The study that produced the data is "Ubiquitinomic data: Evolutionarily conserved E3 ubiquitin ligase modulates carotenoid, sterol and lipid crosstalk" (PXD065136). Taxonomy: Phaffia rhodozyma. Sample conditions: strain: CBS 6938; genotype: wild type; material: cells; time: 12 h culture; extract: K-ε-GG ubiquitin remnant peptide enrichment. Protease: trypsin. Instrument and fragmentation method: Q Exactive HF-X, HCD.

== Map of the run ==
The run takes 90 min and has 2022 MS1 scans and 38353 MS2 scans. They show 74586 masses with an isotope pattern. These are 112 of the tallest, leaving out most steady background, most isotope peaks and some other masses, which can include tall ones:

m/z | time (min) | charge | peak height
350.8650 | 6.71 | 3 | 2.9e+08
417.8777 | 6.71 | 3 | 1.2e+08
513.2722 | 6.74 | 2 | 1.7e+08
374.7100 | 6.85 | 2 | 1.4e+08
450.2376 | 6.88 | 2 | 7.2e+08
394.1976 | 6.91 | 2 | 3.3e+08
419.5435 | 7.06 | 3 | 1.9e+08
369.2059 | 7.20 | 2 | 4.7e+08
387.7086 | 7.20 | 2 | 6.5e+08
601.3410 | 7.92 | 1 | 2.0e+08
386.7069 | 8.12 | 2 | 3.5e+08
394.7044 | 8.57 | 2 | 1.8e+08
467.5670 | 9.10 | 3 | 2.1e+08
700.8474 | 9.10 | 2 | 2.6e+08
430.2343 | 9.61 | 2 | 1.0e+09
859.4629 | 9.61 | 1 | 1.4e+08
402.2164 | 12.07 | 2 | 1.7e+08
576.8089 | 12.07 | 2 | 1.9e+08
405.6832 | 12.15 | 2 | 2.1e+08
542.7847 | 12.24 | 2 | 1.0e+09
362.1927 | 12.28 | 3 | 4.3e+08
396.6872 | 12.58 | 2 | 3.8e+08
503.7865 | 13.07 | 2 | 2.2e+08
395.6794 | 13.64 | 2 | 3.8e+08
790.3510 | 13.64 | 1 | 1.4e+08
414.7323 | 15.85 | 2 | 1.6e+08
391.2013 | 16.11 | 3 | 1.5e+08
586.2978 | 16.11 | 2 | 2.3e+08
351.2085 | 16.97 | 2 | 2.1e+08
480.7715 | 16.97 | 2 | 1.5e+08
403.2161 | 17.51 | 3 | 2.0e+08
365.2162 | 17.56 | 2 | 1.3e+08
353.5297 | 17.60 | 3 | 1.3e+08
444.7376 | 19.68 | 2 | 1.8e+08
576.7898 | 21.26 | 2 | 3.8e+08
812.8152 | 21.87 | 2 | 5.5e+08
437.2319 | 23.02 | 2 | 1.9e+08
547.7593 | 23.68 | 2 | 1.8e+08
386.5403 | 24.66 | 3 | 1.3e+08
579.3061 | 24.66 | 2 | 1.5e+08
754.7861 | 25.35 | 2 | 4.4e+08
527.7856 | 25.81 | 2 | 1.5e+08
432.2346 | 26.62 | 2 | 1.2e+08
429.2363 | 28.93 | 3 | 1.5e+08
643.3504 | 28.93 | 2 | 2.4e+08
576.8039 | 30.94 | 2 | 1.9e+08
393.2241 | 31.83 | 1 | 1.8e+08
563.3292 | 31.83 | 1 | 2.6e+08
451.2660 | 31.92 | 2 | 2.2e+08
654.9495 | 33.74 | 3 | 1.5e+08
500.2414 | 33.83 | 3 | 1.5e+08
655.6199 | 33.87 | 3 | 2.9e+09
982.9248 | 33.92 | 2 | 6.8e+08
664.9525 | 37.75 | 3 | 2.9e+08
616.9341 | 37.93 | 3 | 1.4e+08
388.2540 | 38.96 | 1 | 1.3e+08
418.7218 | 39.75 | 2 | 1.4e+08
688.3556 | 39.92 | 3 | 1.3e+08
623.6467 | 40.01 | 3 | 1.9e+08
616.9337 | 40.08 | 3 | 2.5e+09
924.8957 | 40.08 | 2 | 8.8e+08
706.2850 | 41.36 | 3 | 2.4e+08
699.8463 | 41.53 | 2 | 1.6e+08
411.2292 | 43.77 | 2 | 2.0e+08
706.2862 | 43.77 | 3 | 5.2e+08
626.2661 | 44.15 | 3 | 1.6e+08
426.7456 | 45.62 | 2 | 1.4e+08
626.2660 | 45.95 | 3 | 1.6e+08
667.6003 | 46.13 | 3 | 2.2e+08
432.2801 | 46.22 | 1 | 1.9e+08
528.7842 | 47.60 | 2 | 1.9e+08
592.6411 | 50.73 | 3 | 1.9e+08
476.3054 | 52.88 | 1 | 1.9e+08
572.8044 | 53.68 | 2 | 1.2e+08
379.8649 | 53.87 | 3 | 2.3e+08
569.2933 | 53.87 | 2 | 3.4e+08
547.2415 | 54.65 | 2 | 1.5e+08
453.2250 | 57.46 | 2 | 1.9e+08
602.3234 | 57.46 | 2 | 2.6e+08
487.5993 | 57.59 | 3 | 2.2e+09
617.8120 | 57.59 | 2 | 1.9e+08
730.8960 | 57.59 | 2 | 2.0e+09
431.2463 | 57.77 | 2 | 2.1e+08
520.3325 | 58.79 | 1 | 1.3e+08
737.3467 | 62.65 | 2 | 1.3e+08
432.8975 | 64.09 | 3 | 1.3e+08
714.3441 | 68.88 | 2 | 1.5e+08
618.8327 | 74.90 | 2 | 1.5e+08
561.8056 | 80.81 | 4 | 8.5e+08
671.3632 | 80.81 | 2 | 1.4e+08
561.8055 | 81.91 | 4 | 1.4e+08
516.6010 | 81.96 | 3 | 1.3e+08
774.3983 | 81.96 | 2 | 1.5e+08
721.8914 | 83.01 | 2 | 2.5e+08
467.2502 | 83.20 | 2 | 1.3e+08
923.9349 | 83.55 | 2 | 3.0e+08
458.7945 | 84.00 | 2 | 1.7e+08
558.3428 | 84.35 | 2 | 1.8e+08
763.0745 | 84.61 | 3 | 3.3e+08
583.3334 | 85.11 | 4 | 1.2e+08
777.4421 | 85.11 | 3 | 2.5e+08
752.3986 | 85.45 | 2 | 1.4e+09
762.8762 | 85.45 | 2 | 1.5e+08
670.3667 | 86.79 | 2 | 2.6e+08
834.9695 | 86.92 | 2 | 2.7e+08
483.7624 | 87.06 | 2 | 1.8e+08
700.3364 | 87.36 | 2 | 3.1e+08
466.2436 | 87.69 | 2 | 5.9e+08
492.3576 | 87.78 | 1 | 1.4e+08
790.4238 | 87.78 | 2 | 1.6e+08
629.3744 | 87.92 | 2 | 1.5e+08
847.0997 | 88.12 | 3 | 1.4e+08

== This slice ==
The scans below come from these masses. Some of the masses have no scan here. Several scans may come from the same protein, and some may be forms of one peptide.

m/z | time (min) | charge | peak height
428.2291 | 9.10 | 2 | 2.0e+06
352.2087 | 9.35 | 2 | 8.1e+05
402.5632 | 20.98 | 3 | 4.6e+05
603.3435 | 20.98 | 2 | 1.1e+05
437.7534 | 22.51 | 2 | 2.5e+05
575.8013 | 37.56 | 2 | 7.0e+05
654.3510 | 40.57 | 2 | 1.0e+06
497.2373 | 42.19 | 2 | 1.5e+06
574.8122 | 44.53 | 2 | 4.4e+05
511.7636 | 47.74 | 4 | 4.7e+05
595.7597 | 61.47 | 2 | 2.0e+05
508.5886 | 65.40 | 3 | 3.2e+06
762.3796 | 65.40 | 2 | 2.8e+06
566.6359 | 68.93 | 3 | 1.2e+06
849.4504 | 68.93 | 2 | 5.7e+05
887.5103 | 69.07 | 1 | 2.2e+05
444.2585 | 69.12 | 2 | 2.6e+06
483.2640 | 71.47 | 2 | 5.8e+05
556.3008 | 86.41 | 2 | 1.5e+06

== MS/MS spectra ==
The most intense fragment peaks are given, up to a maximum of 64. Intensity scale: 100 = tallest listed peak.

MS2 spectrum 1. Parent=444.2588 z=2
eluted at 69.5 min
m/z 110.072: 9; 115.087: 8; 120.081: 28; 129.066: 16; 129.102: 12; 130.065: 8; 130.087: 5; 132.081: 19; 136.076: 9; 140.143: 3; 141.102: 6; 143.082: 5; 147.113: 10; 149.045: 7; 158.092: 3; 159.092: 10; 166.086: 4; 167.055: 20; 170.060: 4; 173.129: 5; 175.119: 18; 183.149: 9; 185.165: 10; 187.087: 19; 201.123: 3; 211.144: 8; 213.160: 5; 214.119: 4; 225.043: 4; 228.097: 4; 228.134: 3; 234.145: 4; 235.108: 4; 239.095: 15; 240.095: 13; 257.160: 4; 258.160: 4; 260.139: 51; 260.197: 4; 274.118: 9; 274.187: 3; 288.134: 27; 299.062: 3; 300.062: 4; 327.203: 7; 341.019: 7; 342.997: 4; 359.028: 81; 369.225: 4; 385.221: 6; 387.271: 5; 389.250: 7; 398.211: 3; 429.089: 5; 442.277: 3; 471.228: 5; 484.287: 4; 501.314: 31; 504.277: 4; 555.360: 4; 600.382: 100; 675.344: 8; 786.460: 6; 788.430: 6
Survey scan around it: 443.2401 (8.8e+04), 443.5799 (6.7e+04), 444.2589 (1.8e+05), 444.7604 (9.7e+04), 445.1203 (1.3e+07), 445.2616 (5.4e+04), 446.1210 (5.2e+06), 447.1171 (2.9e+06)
Rank 1: TWVNLVR
Probability: 0.99
From: Non-ribosomal peptide synthetase/alpha-aminoadipate reductase and related enzymes (A0A0F7SG33, Phaffia rhodozyma)
Interpreted peaks:
158.092 → y1-NH3
159.092 → immonium W
175.119 → y1
257.160 → y2-NH3
260.139 → a2
274.187 → y2
288.134 → b2
327.203 → internal VNL
385.221 → y6-NH3++
387.271 → y3
484.287 → y4-NH3
501.314 → y4
600.382 → y5
786.460 → y6

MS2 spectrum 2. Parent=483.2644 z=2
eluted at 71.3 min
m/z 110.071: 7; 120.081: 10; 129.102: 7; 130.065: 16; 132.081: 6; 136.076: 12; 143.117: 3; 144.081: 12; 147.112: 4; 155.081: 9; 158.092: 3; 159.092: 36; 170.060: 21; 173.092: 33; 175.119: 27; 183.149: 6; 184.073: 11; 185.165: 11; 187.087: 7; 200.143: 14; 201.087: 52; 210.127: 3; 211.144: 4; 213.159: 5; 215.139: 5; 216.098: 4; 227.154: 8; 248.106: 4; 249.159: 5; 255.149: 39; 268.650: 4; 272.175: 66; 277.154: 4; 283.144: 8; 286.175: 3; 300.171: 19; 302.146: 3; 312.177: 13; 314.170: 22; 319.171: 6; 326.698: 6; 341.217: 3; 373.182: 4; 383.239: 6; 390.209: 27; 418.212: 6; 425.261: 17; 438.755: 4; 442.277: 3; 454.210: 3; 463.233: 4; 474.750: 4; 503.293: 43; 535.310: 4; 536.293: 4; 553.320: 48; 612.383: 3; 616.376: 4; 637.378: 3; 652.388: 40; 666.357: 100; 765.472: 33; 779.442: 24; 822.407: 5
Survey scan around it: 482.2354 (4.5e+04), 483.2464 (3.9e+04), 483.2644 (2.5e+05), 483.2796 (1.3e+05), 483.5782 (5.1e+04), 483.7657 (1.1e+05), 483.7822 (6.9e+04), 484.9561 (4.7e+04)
Rank 1: WLYLAGSR
Probability: 0.99
From: Oxidation resistance protein 1 (A0A0F7SG47, Phaffia rhodozyma)
Interpreted peaks:
136.076 → immonium Y
158.092 → y1-NH3
159.092 → immonium W
175.119 → y1
216.098 → internal AGS
249.159 → internal LY-CO
272.175 → a2
277.154 → internal LY
300.171 → b2
302.146 → y3-NH3
319.171 → y3
373.182 → y4-NH3
390.209 → y4
463.233 → b3
474.750 → prec-NH3++
503.293 → y5
666.357 → y6
779.442 → y7

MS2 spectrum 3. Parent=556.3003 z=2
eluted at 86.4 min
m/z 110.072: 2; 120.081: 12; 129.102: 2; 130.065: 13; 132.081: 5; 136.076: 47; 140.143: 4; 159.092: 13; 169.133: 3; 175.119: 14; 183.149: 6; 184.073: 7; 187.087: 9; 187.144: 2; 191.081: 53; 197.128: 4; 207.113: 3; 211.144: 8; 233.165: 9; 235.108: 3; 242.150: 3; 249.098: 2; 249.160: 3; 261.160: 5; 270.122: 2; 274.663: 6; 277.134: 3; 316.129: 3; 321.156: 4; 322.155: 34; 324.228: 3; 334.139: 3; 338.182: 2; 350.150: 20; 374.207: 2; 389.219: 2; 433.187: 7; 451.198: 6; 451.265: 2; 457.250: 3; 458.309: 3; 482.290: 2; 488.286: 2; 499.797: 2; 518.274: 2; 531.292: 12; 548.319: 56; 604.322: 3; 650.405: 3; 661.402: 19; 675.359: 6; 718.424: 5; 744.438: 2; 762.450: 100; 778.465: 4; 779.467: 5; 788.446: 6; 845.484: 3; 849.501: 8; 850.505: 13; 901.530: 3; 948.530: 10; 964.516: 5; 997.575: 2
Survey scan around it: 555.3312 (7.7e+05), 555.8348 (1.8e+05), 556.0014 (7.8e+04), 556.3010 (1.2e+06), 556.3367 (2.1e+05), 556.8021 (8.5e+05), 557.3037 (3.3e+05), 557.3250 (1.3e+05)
Rank 1: YWTLPLYR
Probability: 0.99
From: Arginine N-methyltransferase 2 (A0A0F7STU0, Phaffia rhodozyma)
Interpreted peaks:
136.076 → immonium Y
159.092 → immonium W
175.119 → y1
183.149 → internal LP-CO
211.144 → internal LP
274.663 → y4++
321.156 → y2-NH3
322.155 → a2
324.228 → internal LPL
338.182 → y2
350.150 → b2
374.207 → internal PLY
433.187 → b3-H2O
451.198 → b3
451.265 → y3
531.292 → y4-NH3
548.319 → y4
661.402 → y5
744.438 → y6-H2O
762.450 → y6
948.530 → y7

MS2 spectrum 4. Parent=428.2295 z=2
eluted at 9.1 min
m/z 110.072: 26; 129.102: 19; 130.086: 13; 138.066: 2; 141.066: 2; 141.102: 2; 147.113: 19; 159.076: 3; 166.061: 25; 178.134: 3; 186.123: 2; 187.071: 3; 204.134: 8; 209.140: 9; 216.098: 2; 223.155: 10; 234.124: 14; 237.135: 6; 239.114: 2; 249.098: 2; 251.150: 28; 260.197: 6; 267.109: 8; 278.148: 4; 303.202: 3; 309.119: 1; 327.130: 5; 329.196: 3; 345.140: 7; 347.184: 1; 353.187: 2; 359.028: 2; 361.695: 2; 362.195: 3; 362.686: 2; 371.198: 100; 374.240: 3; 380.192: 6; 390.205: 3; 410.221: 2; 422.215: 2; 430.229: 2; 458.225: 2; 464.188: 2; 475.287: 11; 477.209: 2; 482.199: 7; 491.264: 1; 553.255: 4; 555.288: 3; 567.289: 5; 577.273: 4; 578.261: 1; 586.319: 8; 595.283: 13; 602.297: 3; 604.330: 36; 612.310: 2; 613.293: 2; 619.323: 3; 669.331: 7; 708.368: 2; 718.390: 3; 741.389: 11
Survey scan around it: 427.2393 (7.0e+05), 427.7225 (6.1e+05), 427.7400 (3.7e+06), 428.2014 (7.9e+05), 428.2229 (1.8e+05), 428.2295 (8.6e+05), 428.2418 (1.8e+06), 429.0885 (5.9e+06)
Rank 1: HVQGMVGK
Probability: 0.99
From: Tyrosine kinases (A0A0F7SIE6, Phaffia rhodozyma)
Interpreted peaks:
110.072 → immonium H
129.102 → y1-H2O
130.086 → y1-NH3
147.113 → y1
186.123 → y2-H2O
204.134 → y2
209.140 → a2
237.135 → b2
303.202 → y3
347.184 → b3-H2O
422.215 → b4
491.264 → y5
553.255 → b5
602.297 → y6-NH3
619.323 → y6
718.390 → y7
Apparently also in the isolation window: IHETNLK, 2+, precursor 427.74. Ions: b2 251.150, y2 260.197, y3 374.240, b3 380.192, y4 475.287, b5 595.283, y5 604.330, b6 708.368, y6 741.389

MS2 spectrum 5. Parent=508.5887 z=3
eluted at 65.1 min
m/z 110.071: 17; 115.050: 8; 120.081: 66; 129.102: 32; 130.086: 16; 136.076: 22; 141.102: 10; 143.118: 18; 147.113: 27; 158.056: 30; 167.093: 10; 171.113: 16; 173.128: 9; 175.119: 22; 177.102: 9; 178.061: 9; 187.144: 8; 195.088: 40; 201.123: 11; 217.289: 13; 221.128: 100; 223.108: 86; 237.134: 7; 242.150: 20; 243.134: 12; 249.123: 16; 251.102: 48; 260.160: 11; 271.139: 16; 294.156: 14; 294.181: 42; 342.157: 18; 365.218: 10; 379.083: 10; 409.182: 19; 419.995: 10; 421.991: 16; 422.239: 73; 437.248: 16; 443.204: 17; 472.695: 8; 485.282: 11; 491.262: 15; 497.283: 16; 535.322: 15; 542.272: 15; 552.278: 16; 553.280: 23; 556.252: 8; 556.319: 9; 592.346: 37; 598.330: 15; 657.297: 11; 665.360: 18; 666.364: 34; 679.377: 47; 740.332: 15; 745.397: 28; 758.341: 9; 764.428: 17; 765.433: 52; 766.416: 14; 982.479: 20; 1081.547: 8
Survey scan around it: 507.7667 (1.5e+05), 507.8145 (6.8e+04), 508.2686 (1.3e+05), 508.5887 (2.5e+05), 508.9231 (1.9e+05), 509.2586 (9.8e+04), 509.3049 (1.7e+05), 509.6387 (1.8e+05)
Rank 1: TFGHVDTSSGLGAFK
Probability: 0.99
From: Tyrosine kinases (A0A0F7SIE6, Phaffia rhodozyma)
Interpreted peaks:
110.071 → immonium H
120.081 → immonium F
129.102 → y1-H2O
130.086 → y1-NH3
143.118 → internal GL-CO
147.113 → y1
167.093 → internal GH-CO
171.113 → internal GL
195.088 → internal GH
221.128 → a2
237.134 → internal HV
242.150 → internal LGA
249.123 → b2
294.156 → internal GHV
294.181 → y2
342.157 → internal FGH
365.218 → y3
409.182 → internal GHVD
422.239 → y4
443.204 → b4
535.322 → y5
542.272 → b5
592.346 → y6
657.297 → b6
679.377 → y7
740.332 → b7-H2O
758.341 → b7
766.416 → y8
982.479 → y10
1081.547 → y11
Apparently also in the isolation window: SYVLDVYR, 2+, precursor 507.77. Ions: y1 175.119, b2 251.102, y3 437.248, y4 552.278, y5 665.360, y6 764.428

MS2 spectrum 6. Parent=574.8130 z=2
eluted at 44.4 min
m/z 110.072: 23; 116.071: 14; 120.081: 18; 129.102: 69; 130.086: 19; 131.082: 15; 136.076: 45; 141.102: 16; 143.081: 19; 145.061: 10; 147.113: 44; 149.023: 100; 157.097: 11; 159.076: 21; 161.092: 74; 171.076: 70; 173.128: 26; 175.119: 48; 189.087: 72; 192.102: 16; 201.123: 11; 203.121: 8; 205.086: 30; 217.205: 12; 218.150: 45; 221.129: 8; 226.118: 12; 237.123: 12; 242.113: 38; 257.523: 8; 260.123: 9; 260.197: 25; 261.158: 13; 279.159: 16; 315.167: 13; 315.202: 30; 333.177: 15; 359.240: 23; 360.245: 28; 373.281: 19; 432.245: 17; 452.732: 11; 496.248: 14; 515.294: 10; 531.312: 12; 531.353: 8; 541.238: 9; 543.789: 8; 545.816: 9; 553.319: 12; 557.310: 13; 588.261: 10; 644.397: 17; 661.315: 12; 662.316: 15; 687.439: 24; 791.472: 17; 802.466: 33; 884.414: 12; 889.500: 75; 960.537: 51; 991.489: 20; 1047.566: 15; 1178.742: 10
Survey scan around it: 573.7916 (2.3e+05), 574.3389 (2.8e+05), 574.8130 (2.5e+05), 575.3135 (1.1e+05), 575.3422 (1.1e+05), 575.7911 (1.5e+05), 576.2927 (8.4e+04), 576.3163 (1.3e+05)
Rank 1: TSASDSNLILK
Probability: 0.99
From: Arginine N-methyltransferase 2 (A0A0F7STU0, Phaffia rhodozyma)
Interpreted peaks:
129.102 → y1-H2O
130.086 → y1-NH3
147.113 → y1
161.092 → a2
171.076 → b2-H2O
189.087 → b2
242.113 → b3-H2O
260.123 → b3
260.197 → y2
315.167 → internal SNL
373.281 → y3
687.439 → y6
802.466 → y7
889.500 → y8
960.537 → y9
1047.566 → y10

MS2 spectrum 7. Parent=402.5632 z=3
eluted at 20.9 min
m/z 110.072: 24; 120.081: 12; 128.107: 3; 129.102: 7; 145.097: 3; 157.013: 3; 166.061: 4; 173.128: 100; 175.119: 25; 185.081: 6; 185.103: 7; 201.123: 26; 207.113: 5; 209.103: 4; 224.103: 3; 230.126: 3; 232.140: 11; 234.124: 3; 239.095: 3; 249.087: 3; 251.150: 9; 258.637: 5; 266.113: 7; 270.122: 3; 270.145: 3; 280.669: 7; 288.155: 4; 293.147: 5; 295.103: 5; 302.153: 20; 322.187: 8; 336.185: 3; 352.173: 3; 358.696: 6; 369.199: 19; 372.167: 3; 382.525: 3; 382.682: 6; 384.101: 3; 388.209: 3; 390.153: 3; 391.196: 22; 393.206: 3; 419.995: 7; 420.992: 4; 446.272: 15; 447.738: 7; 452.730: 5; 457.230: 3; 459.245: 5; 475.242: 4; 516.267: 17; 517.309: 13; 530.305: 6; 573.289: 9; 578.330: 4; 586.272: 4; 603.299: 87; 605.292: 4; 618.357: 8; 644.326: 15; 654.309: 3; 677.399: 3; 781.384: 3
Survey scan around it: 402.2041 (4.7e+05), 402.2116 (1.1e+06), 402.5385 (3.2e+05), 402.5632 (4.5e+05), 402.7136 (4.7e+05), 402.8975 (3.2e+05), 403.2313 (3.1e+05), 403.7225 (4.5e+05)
Rank 1: IHHSLTAGTLR
Probability: 0.99
From: Uncharacterized conserved protein (A0A0F7SMJ4, Phaffia rhodozyma)
Interpreted peaks:
110.072 → immonium H
175.119 → y1
251.150 → b2
336.185 → b6-H2O++
388.209 → b3
446.272 → y4
457.230 → b4-H2O
475.242 → b4
517.309 → y5
618.357 → y6

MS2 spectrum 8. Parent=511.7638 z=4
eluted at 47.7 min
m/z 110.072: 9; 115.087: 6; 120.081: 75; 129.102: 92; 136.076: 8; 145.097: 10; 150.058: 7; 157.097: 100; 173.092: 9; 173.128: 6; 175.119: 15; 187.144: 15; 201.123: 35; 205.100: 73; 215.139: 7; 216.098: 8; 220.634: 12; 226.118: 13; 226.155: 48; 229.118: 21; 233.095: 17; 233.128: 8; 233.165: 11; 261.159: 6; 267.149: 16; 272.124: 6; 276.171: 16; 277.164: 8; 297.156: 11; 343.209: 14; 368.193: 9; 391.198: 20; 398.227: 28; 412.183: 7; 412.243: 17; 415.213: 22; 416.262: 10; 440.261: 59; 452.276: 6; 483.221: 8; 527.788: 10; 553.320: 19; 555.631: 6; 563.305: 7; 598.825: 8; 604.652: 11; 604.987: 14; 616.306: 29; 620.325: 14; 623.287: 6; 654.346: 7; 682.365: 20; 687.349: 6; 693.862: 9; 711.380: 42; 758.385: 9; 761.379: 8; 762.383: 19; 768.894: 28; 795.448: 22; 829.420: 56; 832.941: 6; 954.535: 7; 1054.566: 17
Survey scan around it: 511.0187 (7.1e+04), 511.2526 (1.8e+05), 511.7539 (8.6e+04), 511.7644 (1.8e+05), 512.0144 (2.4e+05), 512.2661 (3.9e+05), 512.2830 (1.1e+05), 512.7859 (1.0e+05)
Rank 1: TMFKDPQAAPKPYEPPAR
Probability: 0.99
From: Tyrosine kinases (A0A0F7SIE6, Phaffia rhodozyma)
Interpreted peaks:
120.081 → immonium F
136.076 → immonium Y
175.119 → y1
205.100 → a2
220.634 → y4++
226.118 → internal PQ
226.155 → internal PK
233.095 → b2
276.171 → internal FK
297.156 → internal PQA
343.209 → y3
368.193 → internal PQAA
391.198 → internal FKD
412.183 → internal DPQA
415.213 → y7++
440.261 → y4
527.788 → y9++
555.631 → y15+++
563.305 → y10++
598.825 → y11++
604.652 → y16+++
604.987 → y16+++ M+1
623.287 → b5
654.346 → y12-NH3++
711.380 → y13++
768.894 → y14++
829.420 → y7
832.941 → y15++
1054.566 → y9
Apparently also in the isolation window: DILEHAGIR, 2+, precursor 512.28. Ions: b2 229.118, y4 416.262, y5 553.320, y6 682.365, y7 795.448

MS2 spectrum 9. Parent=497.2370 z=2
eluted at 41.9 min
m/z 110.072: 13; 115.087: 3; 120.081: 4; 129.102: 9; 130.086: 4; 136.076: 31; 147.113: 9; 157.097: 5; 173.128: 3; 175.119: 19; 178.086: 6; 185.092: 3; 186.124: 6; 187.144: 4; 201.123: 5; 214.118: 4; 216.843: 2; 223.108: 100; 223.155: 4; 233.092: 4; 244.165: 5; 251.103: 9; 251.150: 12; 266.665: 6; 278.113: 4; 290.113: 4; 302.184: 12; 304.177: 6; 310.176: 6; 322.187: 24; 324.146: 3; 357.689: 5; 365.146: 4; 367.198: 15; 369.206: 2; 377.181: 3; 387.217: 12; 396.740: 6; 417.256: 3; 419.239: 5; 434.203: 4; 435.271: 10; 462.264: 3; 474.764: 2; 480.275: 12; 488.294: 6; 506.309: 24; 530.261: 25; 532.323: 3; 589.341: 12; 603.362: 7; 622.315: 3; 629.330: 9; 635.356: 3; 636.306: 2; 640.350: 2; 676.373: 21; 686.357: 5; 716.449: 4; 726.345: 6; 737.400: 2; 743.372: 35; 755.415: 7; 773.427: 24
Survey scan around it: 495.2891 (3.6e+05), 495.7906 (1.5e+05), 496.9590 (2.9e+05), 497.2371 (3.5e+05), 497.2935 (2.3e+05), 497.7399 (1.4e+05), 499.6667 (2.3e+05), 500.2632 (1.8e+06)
Rank 1: SYNVYGYK
Probability: 0.99
From: Oxidation resistance protein 1 (A0A0F7SG47, Phaffia rhodozyma)
Interpreted peaks:
129.102 → y1-H2O
130.086 → y1-NH3
136.076 → immonium Y
147.113 → y1
186.124 → internal NV-CO
214.118 → internal NV
223.108 → a2
233.092 → b2-H2O
251.103 → b2
278.113 → internal YN
310.176 → y2
365.146 → b3
367.198 → y3
377.181 → internal YNV
434.203 → internal NVYG
530.261 → y4
629.330 → y5
726.345 → y6-NH3
743.372 → y6

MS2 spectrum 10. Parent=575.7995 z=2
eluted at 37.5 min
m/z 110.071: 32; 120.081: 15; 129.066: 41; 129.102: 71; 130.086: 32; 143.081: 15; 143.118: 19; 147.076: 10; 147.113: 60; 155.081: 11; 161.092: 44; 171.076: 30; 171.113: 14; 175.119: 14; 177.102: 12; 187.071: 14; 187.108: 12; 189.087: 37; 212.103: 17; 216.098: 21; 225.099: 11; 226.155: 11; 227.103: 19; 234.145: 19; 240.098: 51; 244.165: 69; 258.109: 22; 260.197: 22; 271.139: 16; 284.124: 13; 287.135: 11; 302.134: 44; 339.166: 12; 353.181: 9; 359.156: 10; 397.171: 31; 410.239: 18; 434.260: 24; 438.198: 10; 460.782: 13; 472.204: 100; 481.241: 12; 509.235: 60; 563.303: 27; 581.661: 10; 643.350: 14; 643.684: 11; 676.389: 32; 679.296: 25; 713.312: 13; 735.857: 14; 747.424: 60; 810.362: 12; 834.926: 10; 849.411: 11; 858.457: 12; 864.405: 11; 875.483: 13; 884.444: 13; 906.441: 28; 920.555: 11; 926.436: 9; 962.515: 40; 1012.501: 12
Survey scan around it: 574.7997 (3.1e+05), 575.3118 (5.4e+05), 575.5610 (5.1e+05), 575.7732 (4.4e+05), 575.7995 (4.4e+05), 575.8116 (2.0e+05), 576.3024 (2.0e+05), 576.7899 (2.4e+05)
Rank 1: TSSQALESLSK
Probability: 0.99
From: Uncharacterized protein (A0A0F7SSI9, Phaffia rhodozyma)
Interpreted peaks:
129.102 → y1-H2O
130.086 → y1-NH3
147.113 → y1
161.092 → a2
171.076 → b2-H2O
189.087 → b2
234.145 → y2
258.109 → b3-H2O
287.135 → internal SQA
434.260 → y4
563.303 → y5
676.389 → y6
747.424 → y7
858.457 → y8-NH3
875.483 → y8
962.515 → y9

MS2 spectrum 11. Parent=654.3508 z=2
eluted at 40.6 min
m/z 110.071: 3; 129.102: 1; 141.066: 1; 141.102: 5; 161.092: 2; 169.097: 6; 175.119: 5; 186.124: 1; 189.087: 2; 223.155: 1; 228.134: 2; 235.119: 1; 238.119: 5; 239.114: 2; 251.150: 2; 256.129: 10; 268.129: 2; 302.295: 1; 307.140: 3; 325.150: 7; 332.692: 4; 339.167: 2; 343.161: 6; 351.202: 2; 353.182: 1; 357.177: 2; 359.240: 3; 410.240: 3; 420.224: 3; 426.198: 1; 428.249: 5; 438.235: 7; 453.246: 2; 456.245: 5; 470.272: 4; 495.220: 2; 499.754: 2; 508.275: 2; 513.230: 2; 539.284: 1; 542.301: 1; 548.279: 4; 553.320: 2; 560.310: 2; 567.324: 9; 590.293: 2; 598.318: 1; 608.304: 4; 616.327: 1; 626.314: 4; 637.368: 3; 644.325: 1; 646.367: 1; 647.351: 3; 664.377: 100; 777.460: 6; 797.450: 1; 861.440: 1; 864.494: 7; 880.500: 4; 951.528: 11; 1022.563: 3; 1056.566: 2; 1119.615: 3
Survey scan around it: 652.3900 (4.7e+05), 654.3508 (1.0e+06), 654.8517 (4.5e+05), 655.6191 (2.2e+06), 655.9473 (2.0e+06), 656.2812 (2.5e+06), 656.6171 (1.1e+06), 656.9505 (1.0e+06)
Rank 1: TSPASSLPPPPTR
Probability: 0.99
From: Tyrosine kinases (A0A0F7SIE6, Phaffia rhodozyma)
Interpreted peaks:
141.102 → internal PA-CO
161.092 → a2
169.097 → internal PA
175.119 → y1
189.087 → b2
238.119 → internal SPA-H2O
256.129 → internal SPA
268.129 → b3-H2O
332.692 → y6++
339.167 → b4-H2O
343.161 → internal SPAS
357.177 → b4
426.198 → b5-H2O
453.246 → y4-NH3
456.245 → internal PASSL
470.272 → y4
513.230 → b6-H2O
560.310 → y11++
567.324 → y5
616.327 → a7
626.314 → b7-H2O
644.325 → b7
646.367 → y6-H2O
647.351 → y6-NH3
664.377 → y6
777.460 → y7
864.494 → y8
951.528 → y9
1022.563 → y10
1119.615 → y11

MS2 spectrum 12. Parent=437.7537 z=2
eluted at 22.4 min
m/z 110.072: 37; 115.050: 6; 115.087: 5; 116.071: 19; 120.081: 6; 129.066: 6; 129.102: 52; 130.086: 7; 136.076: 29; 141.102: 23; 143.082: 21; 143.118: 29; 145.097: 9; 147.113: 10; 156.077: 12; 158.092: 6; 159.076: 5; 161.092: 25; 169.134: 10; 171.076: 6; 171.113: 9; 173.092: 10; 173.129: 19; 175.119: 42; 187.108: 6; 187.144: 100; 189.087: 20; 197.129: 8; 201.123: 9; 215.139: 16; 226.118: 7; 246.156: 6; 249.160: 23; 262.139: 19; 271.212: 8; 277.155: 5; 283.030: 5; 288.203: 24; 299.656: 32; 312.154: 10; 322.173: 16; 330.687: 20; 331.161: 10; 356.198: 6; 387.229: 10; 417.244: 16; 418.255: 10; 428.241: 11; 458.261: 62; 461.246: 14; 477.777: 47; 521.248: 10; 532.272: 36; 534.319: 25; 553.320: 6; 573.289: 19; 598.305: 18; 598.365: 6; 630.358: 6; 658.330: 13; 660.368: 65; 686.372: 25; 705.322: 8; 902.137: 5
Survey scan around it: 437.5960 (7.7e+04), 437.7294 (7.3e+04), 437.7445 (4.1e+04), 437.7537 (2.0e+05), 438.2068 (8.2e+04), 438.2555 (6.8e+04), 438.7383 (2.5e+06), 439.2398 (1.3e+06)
Rank 1: TLKDELR
Probability: 0.95
From: Uncharacterized protein (A0A0F7SSI9, Phaffia rhodozyma)
Interpreted peaks:
158.092 → y1-NH3
175.119 → y1
187.144 → a2
197.129 → b2-H2O
215.139 → b2
288.203 → y2
322.173 → y5-NH3++
330.687 → y5++
387.229 → y6++
417.244 → y3
458.261 → b4
532.272 → y4
660.368 → y5

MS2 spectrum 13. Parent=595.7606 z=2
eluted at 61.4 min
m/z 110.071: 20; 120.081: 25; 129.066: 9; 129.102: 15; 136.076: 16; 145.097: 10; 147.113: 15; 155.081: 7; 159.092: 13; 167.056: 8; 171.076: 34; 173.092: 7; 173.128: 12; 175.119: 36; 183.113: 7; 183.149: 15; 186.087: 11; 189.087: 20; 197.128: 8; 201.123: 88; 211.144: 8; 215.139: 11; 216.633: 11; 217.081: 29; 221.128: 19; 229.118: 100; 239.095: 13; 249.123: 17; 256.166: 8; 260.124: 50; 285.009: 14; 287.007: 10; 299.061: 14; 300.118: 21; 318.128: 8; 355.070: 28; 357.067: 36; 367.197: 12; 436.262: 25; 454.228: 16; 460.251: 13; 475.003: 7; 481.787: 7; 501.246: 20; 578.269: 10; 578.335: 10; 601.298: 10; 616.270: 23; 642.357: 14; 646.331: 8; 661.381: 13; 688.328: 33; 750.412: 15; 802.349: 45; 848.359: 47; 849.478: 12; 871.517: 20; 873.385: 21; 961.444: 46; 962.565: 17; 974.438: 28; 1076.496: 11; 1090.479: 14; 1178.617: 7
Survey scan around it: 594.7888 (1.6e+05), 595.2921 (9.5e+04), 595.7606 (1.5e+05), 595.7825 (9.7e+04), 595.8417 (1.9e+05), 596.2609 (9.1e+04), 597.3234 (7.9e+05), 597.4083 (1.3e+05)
Rank 1: TDTAWDYYR
Probability: 0.99
From: Non-ribosomal peptide synthetase/alpha-aminoadipate reductase and related enzymes (A0A0F7SG33, Phaffia rhodozyma)
Interpreted peaks:
136.076 → immonium Y
159.092 → immonium W
175.119 → y1
189.087 → a2
217.081 → b2
300.118 → b3-H2O
318.128 → b3
501.246 → y3
616.270 → y4
802.349 → y5
873.385 → y6
974.438 → y7
Apparently also in the isolation window: VEIC[Carbamidomethyl]SFSGYK, 2+, precursor 595.28. Ions: y1 147.113, b2 229.118, y3 367.197, y4 454.228, y5 601.298, y6 688.328, y7 848.359, y8 961.444, y9 1090.479

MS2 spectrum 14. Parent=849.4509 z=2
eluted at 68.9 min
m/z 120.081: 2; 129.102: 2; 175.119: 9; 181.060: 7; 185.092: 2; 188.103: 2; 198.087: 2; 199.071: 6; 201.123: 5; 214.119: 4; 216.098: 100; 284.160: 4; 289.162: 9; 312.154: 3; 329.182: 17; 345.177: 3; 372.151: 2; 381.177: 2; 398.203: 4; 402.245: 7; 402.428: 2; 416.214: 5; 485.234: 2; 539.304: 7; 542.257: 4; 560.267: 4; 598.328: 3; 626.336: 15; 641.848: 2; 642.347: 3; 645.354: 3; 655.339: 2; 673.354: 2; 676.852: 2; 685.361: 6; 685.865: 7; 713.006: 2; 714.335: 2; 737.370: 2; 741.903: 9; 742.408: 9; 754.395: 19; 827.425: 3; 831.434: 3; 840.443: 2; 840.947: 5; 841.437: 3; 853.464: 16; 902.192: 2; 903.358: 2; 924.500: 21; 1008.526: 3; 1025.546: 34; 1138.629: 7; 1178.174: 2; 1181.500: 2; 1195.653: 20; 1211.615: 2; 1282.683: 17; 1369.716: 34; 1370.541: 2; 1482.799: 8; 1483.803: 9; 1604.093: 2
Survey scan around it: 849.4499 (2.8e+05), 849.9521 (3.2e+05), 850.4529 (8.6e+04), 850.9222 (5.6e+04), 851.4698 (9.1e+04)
Rank 1: SQISSGLTAVQSHLNR
Probability: 0.99
From: Tyrosine kinases (A0A0F7SIE6, Phaffia rhodozyma)
Interpreted peaks:
175.119 → y1
188.103 → a2
198.087 → b2-H2O
199.071 → b2-NH3
201.123 → internal IS
216.098 → b2
289.162 → y2
312.154 → b3-NH3
329.182 → b3
345.177 → internal ISSG
398.203 → b4-H2O
402.245 → y3
416.214 → b4
485.234 → b5-H2O
539.304 → y4
542.257 → b6-H2O
560.267 → b6
598.328 → y11++
626.336 → y5
641.848 → y12++
642.347 → y12++ M+1
645.354 → a7
655.339 → b7-H2O
673.354 → b7
676.852 → y13-NH3++
685.361 → y13++
685.865 → y13++ M+1
737.370 → y6-NH3
741.903 → y14++
742.408 → y14++ M+1
754.395 → y6
827.425 → b9-H2O
840.443 → prec-H2O++
853.464 → y7
924.500 → y8
1008.526 → y9-NH3
1025.546 → y9
1138.629 → y10
1195.653 → y11
1282.683 → y12
1369.716 → y13
1482.799 → y14
1483.803 → y14 M+1

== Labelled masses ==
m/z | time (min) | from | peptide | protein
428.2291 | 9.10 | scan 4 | HVQGMVGK | Tyrosine kinases (A0A0F7SIE6)
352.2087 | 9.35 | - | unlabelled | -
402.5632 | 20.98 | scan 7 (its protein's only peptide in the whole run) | IHHSLTAGTLR | Uncharacterized conserved protein (A0A0F7SMJ4) (rests on one peptide)
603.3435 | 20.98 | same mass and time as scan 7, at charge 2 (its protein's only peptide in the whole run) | IHHSLTAGTLR | Uncharacterized conserved protein (A0A0F7SMJ4) (rests on one peptide)
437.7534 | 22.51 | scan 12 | TLKDELR | Uncharacterized protein (A0A0F7SSI9)
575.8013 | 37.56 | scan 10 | TSSQALESLSK | Uncharacterized protein (A0A0F7SSI9)
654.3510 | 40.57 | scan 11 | TSPASSLPPPPTR | Tyrosine kinases (A0A0F7SIE6)
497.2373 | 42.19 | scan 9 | SYNVYGYK | Oxidation resistance protein 1 (A0A0F7SG47)
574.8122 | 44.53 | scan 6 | TSASDSNLILK | Arginine N-methyltransferase 2 (A0A0F7STU0)
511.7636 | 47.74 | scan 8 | TMFKDPQAAPKPYEPPAR | Tyrosine kinases (A0A0F7SIE6)
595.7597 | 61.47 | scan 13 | TDTAWDYYR | Non-ribosomal peptide synthetase/alpha-aminoadipate reductase and related enzymes (A0A0F7SG33)
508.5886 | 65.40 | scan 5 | TFGHVDTSSGLGAFK | Tyrosine kinases (A0A0F7SIE6)
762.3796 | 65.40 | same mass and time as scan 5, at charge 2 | TFGHVDTSSGLGAFK | Tyrosine kinases (A0A0F7SIE6)
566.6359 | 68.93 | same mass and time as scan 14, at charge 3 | SQISSGLTAVQSHLNR | Tyrosine kinases (A0A0F7SIE6)
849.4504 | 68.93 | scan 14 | SQISSGLTAVQSHLNR | Tyrosine kinases (A0A0F7SIE6)
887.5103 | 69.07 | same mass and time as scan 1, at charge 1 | TWVNLVR | Non-ribosomal peptide synthetase/alpha-aminoadipate reductase and related enzymes (A0A0F7SG33)
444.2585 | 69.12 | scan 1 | TWVNLVR | Non-ribosomal peptide synthetase/alpha-aminoadipate reductase and related enzymes (A0A0F7SG33)
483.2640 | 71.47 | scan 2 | WLYLAGSR | Oxidation resistance protein 1 (A0A0F7SG47)
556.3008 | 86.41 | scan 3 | YWTLPLYR | Arginine N-methyltransferase 2 (A0A0F7STU0)

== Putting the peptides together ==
- Scans 1 and 13: 2 peptides of Non-ribosomal peptide synthetase/alpha-aminoadipate reductase and related enzymes (A0A0F7SG33, Phaffia rhodozyma). These scans cover residues 343-351 and 984-990 of its 1058 residues.
- Scans 2 and 9: 2 peptides of Oxidation resistance protein 1 (A0A0F7SG47, Phaffia rhodozyma). These scans cover residues 652-659 and 817-824 of its 838 residues.
- Scans 3 and 6: 2 peptides of Arginine N-methyltransferase 2 (A0A0F7STU0, Phaffia rhodozyma). These scans cover residues 132-142 and 374-381 of its 389 residues.
- Scans 4, 5, 8, 11 and 14: 5 peptides of Tyrosine kinases (A0A0F7SIE6, Phaffia rhodozyma). These scans cover residues 47-62, 94-101 and 143-188 of its 266 residues.
- Scans 10 and 12: 2 peptides of Uncharacterized protein (A0A0F7SSI9, Phaffia rhodozyma). These scans cover residues 643-653 and 862-868 of its 966 residues.